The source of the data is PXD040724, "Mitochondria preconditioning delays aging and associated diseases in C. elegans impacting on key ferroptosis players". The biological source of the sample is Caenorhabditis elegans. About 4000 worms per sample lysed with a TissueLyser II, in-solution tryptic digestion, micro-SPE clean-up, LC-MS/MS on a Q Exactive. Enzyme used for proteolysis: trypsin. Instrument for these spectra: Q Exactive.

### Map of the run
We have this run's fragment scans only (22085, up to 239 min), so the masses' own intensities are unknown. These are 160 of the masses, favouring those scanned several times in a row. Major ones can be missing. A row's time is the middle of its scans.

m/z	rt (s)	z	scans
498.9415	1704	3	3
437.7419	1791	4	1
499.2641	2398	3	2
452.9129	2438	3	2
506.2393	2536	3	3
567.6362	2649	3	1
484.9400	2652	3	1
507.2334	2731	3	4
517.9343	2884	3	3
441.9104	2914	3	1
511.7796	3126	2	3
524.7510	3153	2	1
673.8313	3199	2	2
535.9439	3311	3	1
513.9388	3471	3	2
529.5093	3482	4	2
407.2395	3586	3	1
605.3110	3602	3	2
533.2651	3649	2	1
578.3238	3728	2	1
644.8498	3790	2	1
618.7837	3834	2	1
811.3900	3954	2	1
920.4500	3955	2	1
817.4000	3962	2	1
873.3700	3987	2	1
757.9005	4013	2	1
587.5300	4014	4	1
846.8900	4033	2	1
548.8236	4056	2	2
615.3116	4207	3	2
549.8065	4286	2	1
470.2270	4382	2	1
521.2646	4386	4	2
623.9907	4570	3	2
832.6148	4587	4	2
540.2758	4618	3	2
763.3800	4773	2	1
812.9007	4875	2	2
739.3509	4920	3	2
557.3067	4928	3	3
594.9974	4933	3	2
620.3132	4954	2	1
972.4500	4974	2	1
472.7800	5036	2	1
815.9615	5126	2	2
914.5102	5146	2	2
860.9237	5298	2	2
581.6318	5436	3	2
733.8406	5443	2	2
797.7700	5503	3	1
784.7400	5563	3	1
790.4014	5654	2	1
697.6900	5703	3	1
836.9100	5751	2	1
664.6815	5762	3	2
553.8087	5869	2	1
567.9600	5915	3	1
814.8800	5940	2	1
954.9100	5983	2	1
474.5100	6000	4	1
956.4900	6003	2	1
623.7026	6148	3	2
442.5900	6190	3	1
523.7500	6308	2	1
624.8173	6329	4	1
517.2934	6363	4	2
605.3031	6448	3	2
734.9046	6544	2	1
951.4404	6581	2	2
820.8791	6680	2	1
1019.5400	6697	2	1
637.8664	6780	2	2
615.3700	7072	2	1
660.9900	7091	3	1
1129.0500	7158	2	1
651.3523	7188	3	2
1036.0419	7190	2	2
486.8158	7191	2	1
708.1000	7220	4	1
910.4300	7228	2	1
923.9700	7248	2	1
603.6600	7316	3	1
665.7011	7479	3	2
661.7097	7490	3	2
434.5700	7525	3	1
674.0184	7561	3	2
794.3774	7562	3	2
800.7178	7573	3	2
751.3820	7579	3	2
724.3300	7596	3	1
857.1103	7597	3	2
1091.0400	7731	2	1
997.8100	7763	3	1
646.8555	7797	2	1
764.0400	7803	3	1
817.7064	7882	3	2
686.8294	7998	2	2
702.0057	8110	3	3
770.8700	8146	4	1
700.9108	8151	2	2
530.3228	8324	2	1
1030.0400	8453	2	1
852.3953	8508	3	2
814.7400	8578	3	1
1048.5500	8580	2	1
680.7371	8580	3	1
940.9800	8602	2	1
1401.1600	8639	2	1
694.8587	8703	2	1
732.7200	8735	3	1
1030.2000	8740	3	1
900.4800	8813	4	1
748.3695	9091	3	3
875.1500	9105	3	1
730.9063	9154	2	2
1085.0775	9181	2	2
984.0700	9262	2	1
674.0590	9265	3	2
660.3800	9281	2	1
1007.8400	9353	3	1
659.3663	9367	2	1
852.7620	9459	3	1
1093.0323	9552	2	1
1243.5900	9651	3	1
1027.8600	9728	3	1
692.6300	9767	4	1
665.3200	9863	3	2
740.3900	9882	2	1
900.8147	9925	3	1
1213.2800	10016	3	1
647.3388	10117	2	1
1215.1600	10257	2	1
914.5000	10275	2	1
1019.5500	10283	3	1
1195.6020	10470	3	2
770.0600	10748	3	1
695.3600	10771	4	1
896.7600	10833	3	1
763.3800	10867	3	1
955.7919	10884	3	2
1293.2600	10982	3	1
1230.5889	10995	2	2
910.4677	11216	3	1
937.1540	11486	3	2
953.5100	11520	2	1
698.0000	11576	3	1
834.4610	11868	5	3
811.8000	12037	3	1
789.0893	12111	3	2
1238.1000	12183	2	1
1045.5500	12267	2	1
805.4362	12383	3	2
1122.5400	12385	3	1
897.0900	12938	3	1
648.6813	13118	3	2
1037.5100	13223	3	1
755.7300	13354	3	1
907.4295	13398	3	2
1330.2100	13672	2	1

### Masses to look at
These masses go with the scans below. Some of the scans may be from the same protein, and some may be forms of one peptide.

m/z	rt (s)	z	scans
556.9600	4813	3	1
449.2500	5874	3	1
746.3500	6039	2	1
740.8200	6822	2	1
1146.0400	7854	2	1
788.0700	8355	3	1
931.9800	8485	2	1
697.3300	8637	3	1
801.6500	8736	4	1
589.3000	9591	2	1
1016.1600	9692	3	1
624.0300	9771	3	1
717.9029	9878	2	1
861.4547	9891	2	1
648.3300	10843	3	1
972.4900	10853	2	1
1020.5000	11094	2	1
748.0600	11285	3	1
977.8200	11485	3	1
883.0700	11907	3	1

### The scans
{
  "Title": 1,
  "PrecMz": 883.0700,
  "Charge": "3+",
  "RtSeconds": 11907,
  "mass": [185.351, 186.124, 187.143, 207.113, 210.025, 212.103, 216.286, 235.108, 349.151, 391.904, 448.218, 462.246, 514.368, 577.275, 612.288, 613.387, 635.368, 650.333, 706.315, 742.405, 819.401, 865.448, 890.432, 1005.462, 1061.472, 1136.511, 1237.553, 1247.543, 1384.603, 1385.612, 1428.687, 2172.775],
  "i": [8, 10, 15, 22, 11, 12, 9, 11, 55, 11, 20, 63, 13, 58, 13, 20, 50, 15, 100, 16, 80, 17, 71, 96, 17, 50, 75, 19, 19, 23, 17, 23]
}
Annotation: 462.246 [y3 +TWR]; 577.275 [y4 +D]; 706.315 [y5 +E]; 819.401 [y6 +L]; 890.432 [y7 +A]; 1005.462 [y8 +D]; 1136.511 [y9 +M]; 1237.553 [y10 +T]; 235.108 [b2 +SF]; 349.151 [b3 +N]; 448.218 [b4 +V]; 207.113 [a2]; 212.103 [internal PN]
Candidate: SFNVGPNPYTWFTMDALEDTWR
Estimated probability: 99%
Could also be: none

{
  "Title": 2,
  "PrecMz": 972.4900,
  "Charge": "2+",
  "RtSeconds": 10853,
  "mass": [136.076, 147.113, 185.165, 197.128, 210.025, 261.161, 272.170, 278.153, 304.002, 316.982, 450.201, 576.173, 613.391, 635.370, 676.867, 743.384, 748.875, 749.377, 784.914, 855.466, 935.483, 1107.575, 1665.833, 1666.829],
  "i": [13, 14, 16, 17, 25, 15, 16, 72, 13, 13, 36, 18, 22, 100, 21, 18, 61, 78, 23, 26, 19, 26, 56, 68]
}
Annotation: 147.113 [y1 +K]; 278.153 [y2 +M]; 450.201 [y4 +GD]; 749.377 [y6 +WI]; 748.875 [y12^2]; 261.161 [b2 +FL]; 1107.575 [b9]; 1665.833 [b14]; 136.076 [immonium Y]; 1666.829 [b14 iso1]
Candidate: FLADYRDLISWIGDMK with an M+1 precursor
Estimated probability: 90%
Could also be: none

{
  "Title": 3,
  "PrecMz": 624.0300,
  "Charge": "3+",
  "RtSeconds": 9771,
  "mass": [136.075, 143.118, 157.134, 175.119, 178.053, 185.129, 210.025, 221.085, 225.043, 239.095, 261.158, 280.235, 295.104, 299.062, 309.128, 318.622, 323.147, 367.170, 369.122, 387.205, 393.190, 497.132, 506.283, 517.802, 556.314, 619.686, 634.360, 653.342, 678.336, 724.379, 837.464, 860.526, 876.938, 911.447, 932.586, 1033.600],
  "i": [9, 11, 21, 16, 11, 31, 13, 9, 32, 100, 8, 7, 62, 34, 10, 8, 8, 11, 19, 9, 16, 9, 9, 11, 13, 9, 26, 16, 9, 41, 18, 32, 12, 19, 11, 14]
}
Annotation: 175.119 [y1 +R]; 393.190 [y3 +SM]; 653.342 [y5 +FL]; 724.379 [y6 +A]; 837.464 [y7 +L]; 1033.600 [b9]; 143.118 [a2]
Candidate: AVKHELIELLAFLSMR
Estimated probability: 90%
Could also be: none

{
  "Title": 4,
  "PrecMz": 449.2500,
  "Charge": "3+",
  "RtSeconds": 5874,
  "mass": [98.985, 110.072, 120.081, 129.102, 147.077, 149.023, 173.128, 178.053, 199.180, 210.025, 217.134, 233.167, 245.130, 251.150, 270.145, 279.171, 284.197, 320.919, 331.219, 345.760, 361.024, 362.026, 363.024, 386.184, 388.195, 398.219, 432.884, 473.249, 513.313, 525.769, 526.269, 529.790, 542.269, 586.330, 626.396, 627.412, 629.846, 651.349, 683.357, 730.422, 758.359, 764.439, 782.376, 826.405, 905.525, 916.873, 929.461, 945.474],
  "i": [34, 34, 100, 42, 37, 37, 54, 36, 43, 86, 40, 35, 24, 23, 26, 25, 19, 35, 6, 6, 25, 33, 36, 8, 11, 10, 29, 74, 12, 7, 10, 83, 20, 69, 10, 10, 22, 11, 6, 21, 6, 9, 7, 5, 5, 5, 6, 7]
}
Annotation: 331.219 [y2 +RR]; 388.195 [y5^2 +WEE]; 473.249 [y7^2 +GL]; 529.790 [y8^2 +L]; 586.330 [y9^2 +L]; 629.846 [y10^2 +S]; 758.359 [y5-NH3]; 270.145 [b3-H2O]; 147.077 [a2]; 284.197 [internal LLG]
Candidate: SSLLGLWEERR
Estimated probability: 90%
Could also be: none

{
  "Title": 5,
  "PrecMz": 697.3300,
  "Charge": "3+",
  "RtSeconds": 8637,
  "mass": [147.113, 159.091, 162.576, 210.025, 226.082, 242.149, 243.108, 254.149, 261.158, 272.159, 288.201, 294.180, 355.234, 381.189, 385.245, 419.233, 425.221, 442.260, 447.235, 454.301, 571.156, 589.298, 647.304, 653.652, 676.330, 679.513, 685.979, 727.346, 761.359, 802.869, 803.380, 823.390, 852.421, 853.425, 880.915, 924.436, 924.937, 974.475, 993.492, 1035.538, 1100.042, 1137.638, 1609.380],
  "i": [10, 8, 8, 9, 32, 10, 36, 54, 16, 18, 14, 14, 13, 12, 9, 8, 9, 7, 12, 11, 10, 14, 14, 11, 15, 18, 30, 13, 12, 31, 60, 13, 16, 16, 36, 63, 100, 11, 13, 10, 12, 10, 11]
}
Annotation: 147.113 [y1 +K]; 294.180 [y2 +F]; 425.221 [y3 +M]; 802.869 [y13^2]; 880.915 [y15^2 +GV]; 924.436 [y16^2 +S]; 243.108 [b2 +NQ]; 226.082 [b2-NH3]; 924.937 [y16^2 iso1]
Candidate: NQSGVSEEALREFSMMFK
Estimated probability: 90%
Could also be: none

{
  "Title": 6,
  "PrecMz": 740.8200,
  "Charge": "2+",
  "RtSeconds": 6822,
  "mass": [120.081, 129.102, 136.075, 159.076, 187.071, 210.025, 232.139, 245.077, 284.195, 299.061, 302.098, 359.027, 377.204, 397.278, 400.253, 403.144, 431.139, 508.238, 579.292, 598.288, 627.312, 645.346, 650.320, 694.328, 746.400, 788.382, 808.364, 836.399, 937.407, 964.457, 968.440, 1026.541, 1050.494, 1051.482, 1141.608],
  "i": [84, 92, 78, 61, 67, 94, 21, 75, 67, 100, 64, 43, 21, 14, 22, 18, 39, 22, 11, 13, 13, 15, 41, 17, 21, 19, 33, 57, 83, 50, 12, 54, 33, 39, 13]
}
Annotation: 377.204 [y3 +TEK]; 508.238 [y4 +M]; 694.328 [y5 +W]; 808.364 [y6 +N]; 937.407 [y7 +E]; 1050.494 [y8 +I]; 187.071 [b2 +DA]; 302.098 [b3 +D]; 431.139 [b4 +E]; 129.102 [y1-H2O]; 159.076 [a2]; 403.144 [a4]
Candidate: DADEIENWMTEK
Estimated probability: 99%
Could also be: none

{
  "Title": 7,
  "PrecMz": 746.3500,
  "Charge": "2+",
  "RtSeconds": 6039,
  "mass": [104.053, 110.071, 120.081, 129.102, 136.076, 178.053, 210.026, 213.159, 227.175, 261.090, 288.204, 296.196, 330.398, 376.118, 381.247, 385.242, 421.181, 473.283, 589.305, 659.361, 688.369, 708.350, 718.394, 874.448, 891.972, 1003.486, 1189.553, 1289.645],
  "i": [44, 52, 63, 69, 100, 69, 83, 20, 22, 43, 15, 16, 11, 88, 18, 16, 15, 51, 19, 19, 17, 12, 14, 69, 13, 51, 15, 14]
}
Annotation: 288.204 [y2 +IR]; 473.283 [y4 +GQ]; 659.361 [y5 +W]; 874.448 [y7 +QS]; 1003.486 [y8 +E]; 261.090 [b2 +ME]; 376.118 [b3 +D]; 104.053 [immonium M]
Candidate: MEDLEQSWGQIR
Estimated probability: 99%
Could also be: none

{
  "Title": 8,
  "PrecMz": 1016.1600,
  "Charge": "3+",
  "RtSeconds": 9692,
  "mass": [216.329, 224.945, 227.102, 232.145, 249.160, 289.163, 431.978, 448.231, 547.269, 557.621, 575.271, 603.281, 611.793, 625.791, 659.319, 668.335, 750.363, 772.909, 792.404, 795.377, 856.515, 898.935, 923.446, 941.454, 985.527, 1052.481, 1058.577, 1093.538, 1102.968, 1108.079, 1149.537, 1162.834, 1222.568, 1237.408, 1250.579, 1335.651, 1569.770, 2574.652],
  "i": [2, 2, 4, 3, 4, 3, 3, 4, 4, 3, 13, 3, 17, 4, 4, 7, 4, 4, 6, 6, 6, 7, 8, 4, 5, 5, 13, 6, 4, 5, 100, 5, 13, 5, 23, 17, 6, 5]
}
Annotation: 448.231 [y3 +C(cam)IR]; 795.377 [y6 +AEF]; 923.446 [y7 +Q]; 1052.481 [y8 +E]; 1149.537 [y9 +P]; 575.271 [y9^2]; 1250.579 [y10 +T]; 625.791 [y10^2]; 792.404 [b6]; 1093.538 [b9 +TAE]; 547.269 [b9^2]; 1222.568 [b10 +E]; 611.793 [b10^2]; 1335.651 [b11 +L]; 668.335 [b11^2]; 1569.770 [b13 +YA]; 898.935 [b15^2 +NL]; 603.281 [b10-NH3^2]; 659.319 [b11-H2O^2]; 227.102 [internal PE]
Candidate: EFRPYVTAEELYANLTPEQAEFC(cam)IR
Estimated probability: 90%
Could also be: none

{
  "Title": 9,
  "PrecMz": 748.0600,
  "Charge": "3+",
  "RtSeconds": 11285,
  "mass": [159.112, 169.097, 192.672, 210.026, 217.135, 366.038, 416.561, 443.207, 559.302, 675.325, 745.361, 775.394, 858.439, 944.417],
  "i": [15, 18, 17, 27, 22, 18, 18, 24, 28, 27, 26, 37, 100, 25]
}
Annotation: no ion series assigned
Candidate: not identified

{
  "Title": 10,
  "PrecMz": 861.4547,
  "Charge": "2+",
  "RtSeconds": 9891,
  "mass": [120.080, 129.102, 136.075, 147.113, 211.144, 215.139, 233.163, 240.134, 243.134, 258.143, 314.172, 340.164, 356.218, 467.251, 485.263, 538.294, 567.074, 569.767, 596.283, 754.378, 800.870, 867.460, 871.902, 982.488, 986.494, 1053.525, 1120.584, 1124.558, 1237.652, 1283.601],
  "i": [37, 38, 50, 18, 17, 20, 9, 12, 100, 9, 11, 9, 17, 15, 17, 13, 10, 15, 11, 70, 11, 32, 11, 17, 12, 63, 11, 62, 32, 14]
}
Annotation: 147.113 [y1 +K]; 754.378 [y6]; 867.460 [y7 +L]; 982.488 [y8 +D]; 1053.525 [y9 +A]; 1124.558 [y10 +A]; 1237.652 [y11 +L]; 243.134 [b2 +EL]; 356.218 [b3 +L]; 485.263 [b4 +E]; 129.102 [y1-H2O]; 258.143 [y2-H2O]; 467.251 [b4-H2O]; 215.139 [a2]; 211.144 [internal LP]; 314.172 [internal ELA]; 120.080 [immonium F]; 136.075 [immonium Y]
Candidate: ELLELAADLPAFYEK
Estimated probability: 99%
Could also be: none

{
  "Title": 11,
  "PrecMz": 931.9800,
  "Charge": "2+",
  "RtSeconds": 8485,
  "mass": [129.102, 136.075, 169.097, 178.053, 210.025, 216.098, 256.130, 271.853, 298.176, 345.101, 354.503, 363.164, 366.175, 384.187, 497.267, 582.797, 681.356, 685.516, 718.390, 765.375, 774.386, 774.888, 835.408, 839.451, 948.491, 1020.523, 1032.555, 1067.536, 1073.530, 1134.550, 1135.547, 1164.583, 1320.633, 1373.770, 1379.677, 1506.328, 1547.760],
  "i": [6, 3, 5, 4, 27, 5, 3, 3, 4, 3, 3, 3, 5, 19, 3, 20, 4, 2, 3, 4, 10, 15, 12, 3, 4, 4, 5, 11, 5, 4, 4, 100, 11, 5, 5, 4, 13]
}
Annotation: 839.451 [y6]; 1067.536 [y8 +PM]; 1164.583 [y9 +P]; 582.797 [y9^2]; 1379.677 [y11 +SQ]; 1547.760 [y13 +PA]; 774.386 [y13^2]; 765.375 [y13-H2O^2]; 298.176 [b3-H2O]; 681.356 [b7-H2O]; 169.097 [internal PA]; 216.098 [internal SQ]; 256.130 [internal PAS]; 384.187 [internal PASQ]; 774.888 [y13^2 iso1]
Candidate: TTLPASQPPMFEFLQR
Estimated probability: 90%
Could also be: none

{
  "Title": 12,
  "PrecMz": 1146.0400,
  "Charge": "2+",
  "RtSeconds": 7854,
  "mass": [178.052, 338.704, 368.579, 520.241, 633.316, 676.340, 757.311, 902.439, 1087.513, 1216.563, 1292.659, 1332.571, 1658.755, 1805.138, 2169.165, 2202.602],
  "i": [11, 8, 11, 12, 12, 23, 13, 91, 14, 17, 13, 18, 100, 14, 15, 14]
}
Annotation: 676.340 [y5]; 902.439 [y7 +PE]; 1087.513 [y9 +GQ]; 1216.563 [y10 +E]; 1658.755 [y14]; 520.241 [b5]; 633.316 [b6 +L]
Candidate: ALGYDLPMVDEGQPEPEFQR
Estimated probability: 90%
Could also be: none

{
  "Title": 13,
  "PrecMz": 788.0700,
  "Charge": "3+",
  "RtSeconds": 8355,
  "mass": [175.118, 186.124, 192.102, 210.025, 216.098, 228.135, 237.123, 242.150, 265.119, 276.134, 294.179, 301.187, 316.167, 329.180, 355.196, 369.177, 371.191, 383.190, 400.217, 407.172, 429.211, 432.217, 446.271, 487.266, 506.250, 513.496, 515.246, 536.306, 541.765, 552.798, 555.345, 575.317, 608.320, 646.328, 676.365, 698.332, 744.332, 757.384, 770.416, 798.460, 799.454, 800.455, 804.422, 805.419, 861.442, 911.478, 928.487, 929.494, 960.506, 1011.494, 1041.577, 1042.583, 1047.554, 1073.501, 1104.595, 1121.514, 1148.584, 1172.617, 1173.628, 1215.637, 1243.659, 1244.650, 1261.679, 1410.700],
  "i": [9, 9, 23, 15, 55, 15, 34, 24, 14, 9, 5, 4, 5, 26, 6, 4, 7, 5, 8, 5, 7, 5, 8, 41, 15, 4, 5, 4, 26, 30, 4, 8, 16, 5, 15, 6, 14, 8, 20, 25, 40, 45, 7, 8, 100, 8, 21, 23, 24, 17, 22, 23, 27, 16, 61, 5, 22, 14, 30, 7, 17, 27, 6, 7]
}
Annotation: 175.118 [y1 +R]; 446.271 [y4 +TAV]; 575.317 [y5 +E]; 676.365 [y6 +T]; 804.422 [y7 +Q]; 861.442 [y8 +G]; 960.506 [y9 +V]; 1047.554 [y10 +S]; 1148.584 [y11 +T]; 1261.679 [y12 +L]; 242.150 [b2 +LQ]; 371.191 [b3 +E]; 744.332 [b6 +MNQ]; 1243.659 [y12-H2O]; 1244.650 [y12-NH3]; 1011.494 [b9-H2O]; 805.419 [y7 iso1]
Candidate: LQEMNQIATALTSVGQTETAVR with an M+1 precursor
Estimated probability: 99%
Could also be: none

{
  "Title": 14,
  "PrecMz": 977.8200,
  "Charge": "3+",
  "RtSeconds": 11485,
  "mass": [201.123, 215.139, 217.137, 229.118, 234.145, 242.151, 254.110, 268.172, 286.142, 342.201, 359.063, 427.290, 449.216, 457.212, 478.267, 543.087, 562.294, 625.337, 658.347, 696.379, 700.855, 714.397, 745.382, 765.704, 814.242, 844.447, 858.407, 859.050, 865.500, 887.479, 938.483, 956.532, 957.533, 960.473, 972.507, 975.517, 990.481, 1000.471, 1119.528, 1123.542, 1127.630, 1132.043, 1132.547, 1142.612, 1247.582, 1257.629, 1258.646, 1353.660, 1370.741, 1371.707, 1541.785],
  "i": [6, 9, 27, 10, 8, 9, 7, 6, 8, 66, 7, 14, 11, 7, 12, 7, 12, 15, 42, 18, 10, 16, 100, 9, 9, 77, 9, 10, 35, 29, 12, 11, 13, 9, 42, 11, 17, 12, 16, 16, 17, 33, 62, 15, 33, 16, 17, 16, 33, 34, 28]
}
Annotation: 234.145 [y2 +SK]; 478.267 [y4 +MI]; 625.337 [y5 +F]; 696.379 [y6 +A]; 990.481 [y8 +YM]; 1119.528 [y9 +E]; 1247.582 [y10 +Q]; 1132.043 [y19^2]; 342.201 [b3 +ILD]; 1371.707 [b12]; 1123.542 [y19-NH3^2]; 1353.660 [b12-H2O]; 1132.547 [y19^2 iso1]
Candidate: ILDIVDPNRDGYVTLQEYMAFMISK
Estimated probability: 90%
Could also be: none

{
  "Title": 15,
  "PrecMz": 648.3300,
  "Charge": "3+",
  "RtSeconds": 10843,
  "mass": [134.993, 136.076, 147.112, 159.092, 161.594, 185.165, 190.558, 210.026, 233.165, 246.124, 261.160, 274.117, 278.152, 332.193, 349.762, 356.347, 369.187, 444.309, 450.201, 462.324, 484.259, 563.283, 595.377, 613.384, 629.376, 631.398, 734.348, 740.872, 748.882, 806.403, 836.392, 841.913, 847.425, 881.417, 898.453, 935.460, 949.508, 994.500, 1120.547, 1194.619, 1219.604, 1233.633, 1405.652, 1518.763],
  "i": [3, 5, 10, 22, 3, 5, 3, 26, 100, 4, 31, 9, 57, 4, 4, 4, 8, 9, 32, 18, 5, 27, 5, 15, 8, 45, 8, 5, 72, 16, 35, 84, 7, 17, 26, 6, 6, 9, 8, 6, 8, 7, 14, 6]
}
Annotation: 147.112 [y1 +K]; 278.152 [y2 +M]; 450.201 [y4 +GD]; 563.283 [y5 +I]; 836.392 [y7 +SW]; 748.882 [y12^2]; 806.403 [y13^2 +D]; 841.913 [y14^2 +A]; 898.453 [y15^2 +L]; 261.160 [b2 +FL]; 332.193 [b3 +A]; 881.417 [b7]; 994.500 [b8 +L]; 1194.619 [b10 +IS]; 233.165 [a2]; 246.124 [internal SW-CO]; 274.117 [internal SW]; 136.076 [immonium Y]; 159.092 [immonium W]
Candidate: FLADYRDLISWIGDMK
Estimated probability: 99%
Could also be: none

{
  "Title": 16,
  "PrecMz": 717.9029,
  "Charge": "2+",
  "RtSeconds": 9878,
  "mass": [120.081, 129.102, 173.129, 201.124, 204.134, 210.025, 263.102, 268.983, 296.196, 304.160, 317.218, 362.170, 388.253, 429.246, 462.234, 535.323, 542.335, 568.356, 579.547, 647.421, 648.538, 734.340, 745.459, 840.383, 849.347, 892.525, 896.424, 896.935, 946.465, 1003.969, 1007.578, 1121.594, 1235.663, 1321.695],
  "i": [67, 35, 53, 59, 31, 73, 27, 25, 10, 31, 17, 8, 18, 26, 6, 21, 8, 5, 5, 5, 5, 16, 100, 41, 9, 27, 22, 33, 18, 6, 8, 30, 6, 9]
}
Annotation: 204.134 [y2 +GK]; 317.218 [y3 +L]; 388.253 [y4 +A]; 535.323 [y5 +F]; 745.459 [y7 +PI]; 892.525 [y8 +F]; 1121.594 [y10 +DN]; 1321.695 [y12 +SI]; 201.124 [b2 +IS]; 129.102 [y1-H2O]; 296.196 [b3-H2O]; 173.129 [a2]; 429.246 [internal PIFA]; 542.335 [internal PIFAL]; 120.081 [immonium F]
Candidate: ISIDNFPIFALGK
Estimated probability: 99%
Could also be: none

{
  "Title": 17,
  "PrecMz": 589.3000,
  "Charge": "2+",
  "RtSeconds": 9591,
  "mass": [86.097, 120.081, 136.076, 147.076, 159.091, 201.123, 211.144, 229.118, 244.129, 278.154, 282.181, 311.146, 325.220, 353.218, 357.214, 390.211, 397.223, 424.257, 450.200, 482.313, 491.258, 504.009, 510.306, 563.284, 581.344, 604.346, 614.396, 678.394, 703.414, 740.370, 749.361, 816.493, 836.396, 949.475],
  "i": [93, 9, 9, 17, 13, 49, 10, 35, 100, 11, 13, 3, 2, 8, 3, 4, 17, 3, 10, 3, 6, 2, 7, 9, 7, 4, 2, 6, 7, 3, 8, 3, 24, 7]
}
Compared with scan 15, this peptide measures about 765.38 Da lighter. Shared peaks include that scan's y2, y4, y5 and y7. Moved by the same mass: that scan's b8 to 229.118 (b2 here).
Annotation: 278.154 [y2 +MK]; 450.200 [y4 +GD]; 563.284 [y5 +I]; 749.361 [y6 +W]; 836.396 [y7 +S]; 949.475 [y8 +I]; 229.118 [b2 +DL]; 201.123 [a2]; 86.097 [immonium L/I]; 159.091 [immonium W]
Candidate: DLISWIGDMK
Estimated probability: 99%
Could also be: none

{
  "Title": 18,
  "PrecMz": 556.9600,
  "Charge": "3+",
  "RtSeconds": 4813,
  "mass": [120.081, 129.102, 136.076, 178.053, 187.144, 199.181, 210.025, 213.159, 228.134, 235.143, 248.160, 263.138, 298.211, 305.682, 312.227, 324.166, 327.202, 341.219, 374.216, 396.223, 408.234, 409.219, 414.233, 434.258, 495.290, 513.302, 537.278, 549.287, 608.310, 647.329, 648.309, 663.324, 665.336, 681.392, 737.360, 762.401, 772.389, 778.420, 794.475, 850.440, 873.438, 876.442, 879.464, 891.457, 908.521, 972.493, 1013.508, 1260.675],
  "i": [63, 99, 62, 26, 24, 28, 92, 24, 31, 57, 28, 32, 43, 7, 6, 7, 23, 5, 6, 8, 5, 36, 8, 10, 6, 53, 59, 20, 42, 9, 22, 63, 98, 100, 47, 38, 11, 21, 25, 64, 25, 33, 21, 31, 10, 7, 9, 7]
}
Annotation: 409.219 [y3 +FSR]; 537.278 [y4 +Q]; 665.336 [y5 +Q]; 778.420 [y6 +L]; 879.464 [y7 +T]; 891.457 [b8]; 647.329 [y5-H2O]; 648.309 [y5-NH3]; 324.166 [y5-H2O^2]; 873.438 [b8-H2O]; 120.081 [immonium F]
Candidate: FKLGESQTLQQFSR
Estimated probability: 90%
Could also be: none

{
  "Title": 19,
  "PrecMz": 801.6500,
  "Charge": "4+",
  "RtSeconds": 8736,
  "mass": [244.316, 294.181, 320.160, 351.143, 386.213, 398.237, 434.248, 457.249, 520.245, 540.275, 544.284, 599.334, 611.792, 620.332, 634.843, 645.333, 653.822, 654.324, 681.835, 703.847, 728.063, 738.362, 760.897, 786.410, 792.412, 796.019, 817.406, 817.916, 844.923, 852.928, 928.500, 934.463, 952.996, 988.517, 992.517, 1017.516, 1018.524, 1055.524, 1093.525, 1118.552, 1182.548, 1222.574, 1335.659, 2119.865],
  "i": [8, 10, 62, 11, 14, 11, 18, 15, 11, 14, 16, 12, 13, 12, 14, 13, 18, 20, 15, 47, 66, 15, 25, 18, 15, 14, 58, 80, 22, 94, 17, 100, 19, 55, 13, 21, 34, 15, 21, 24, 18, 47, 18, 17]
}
Annotation: 540.275 [y8^2]; 703.847 [y11^2 +TPE]; 817.406 [y13^2 +NL]; 852.928 [y14^2 +A]; 934.463 [y15^2 +Y]; 1055.524 [y17^2 +EL]; 792.412 [b6]; 1093.525 [b9 +TAE]; 1222.574 [b10 +E]; 611.792 [b10^2]; 1335.659 [b11 +L]
Candidate: EFRPYVTAEELYANLTPEQAEFC(cam)IRR with an M+1 precursor
Estimated probability: 90%
Could also be: none

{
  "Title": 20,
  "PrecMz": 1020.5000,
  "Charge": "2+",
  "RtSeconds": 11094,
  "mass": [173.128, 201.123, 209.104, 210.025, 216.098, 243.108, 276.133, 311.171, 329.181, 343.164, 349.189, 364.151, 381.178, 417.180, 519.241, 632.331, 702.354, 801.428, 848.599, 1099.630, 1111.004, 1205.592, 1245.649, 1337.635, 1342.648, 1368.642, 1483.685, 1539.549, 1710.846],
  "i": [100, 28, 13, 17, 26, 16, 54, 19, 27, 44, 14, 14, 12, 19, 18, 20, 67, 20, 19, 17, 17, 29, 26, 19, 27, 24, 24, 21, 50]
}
Annotation: 381.178 [y3 +FQS]; 702.354 [y6 +HAL]; 801.428 [y7 +V]; 1205.592 [y10 +EQF]; 1368.642 [y11 +Y]; 1483.685 [y12 +D]; 201.123 [b2 +SI]; 329.181 [b3 +Q]; 1337.635 [b12]; 216.098 [y2-H2O]; 364.151 [y3-NH3]; 311.171 [b3-H2O]; 173.128 [a2]; 209.104 [internal HA]; 243.108 [internal QGG]; 276.133 [internal QF]; 343.164 [internal GGLD]
Candidate: SIQGGLDYEQFVHALFQS with an M+1 precursor
Estimated probability: 90%
Could also be: none

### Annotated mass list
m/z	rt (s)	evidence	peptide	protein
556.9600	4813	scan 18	FKLGESQTLQQFSR	spc-1
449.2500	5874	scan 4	SSLLGLWEERR	spc-1
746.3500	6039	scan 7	MEDLEQSWGQIR	spc-1
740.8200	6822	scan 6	DADEIENWMTEK	spc-1
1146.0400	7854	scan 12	ALGYDLPMVDEGQPEPEFQR	spc-1
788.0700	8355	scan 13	LQEMNQIATALTSVGQTETAVR with an M+1 precursor	spc-1
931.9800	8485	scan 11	TTLPASQPPMFEFLQR	atg-4.1
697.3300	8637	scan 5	NQSGVSEEALREFSMMFK	spc-1
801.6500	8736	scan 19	EFRPYVTAEELYANLTPEQAEFC(cam)IRR with an M+1 precursor	spc-1
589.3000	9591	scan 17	DLISWIGDMK	spc-1
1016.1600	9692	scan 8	EFRPYVTAEELYANLTPEQAEFC(cam)IR	spc-1
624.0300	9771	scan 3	AVKHELIELLAFLSMR	cdkr-3
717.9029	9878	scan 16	ISIDNFPIFALGK	atg-4.1
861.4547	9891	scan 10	ELLELAADLPAFYEK	cdkr-3
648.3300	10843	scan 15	FLADYRDLISWIGDMK	spc-1
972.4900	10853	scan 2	FLADYRDLISWIGDMK with an M+1 precursor	spc-1
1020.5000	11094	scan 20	SIQGGLDYEQFVHALFQS with an M+1 precursor	spc-1
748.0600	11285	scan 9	unknown	-
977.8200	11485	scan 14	ILDIVDPNRDGYVTLQEYMAFMISK	spc-1
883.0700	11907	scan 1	SFNVGPNPYTWFTMDALEDTWR	spc-1

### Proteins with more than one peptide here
- Scans 1, 2, 4, 5, 6, 7, 8, 12, 13, 14, 15, 17, 18, 19 and 20: 14 peptides of Spectrin alpha chain (spc-1, Q21408). These scans cover residues 383-398, 467-477, 1146-1167, 1507-1532, 1810-1821, 2124-2145, 2275-2292, 2313-2357, 2378-2403 and 2415-2432 of its 2432 residues.
- Scans 3 and 10: 2 peptides of CDK5RAP3 protein homolog (cdkr-3, Q9U2Y2). These scans cover residues 176-190 and 328-343 of its 489 residues.
- Scans 11 and 16: 2 peptides of Cysteine protease atg-4.1 (atg-4.1, K8ESC5). These scans cover residues 57-69 and 406-421 of its 481 residues.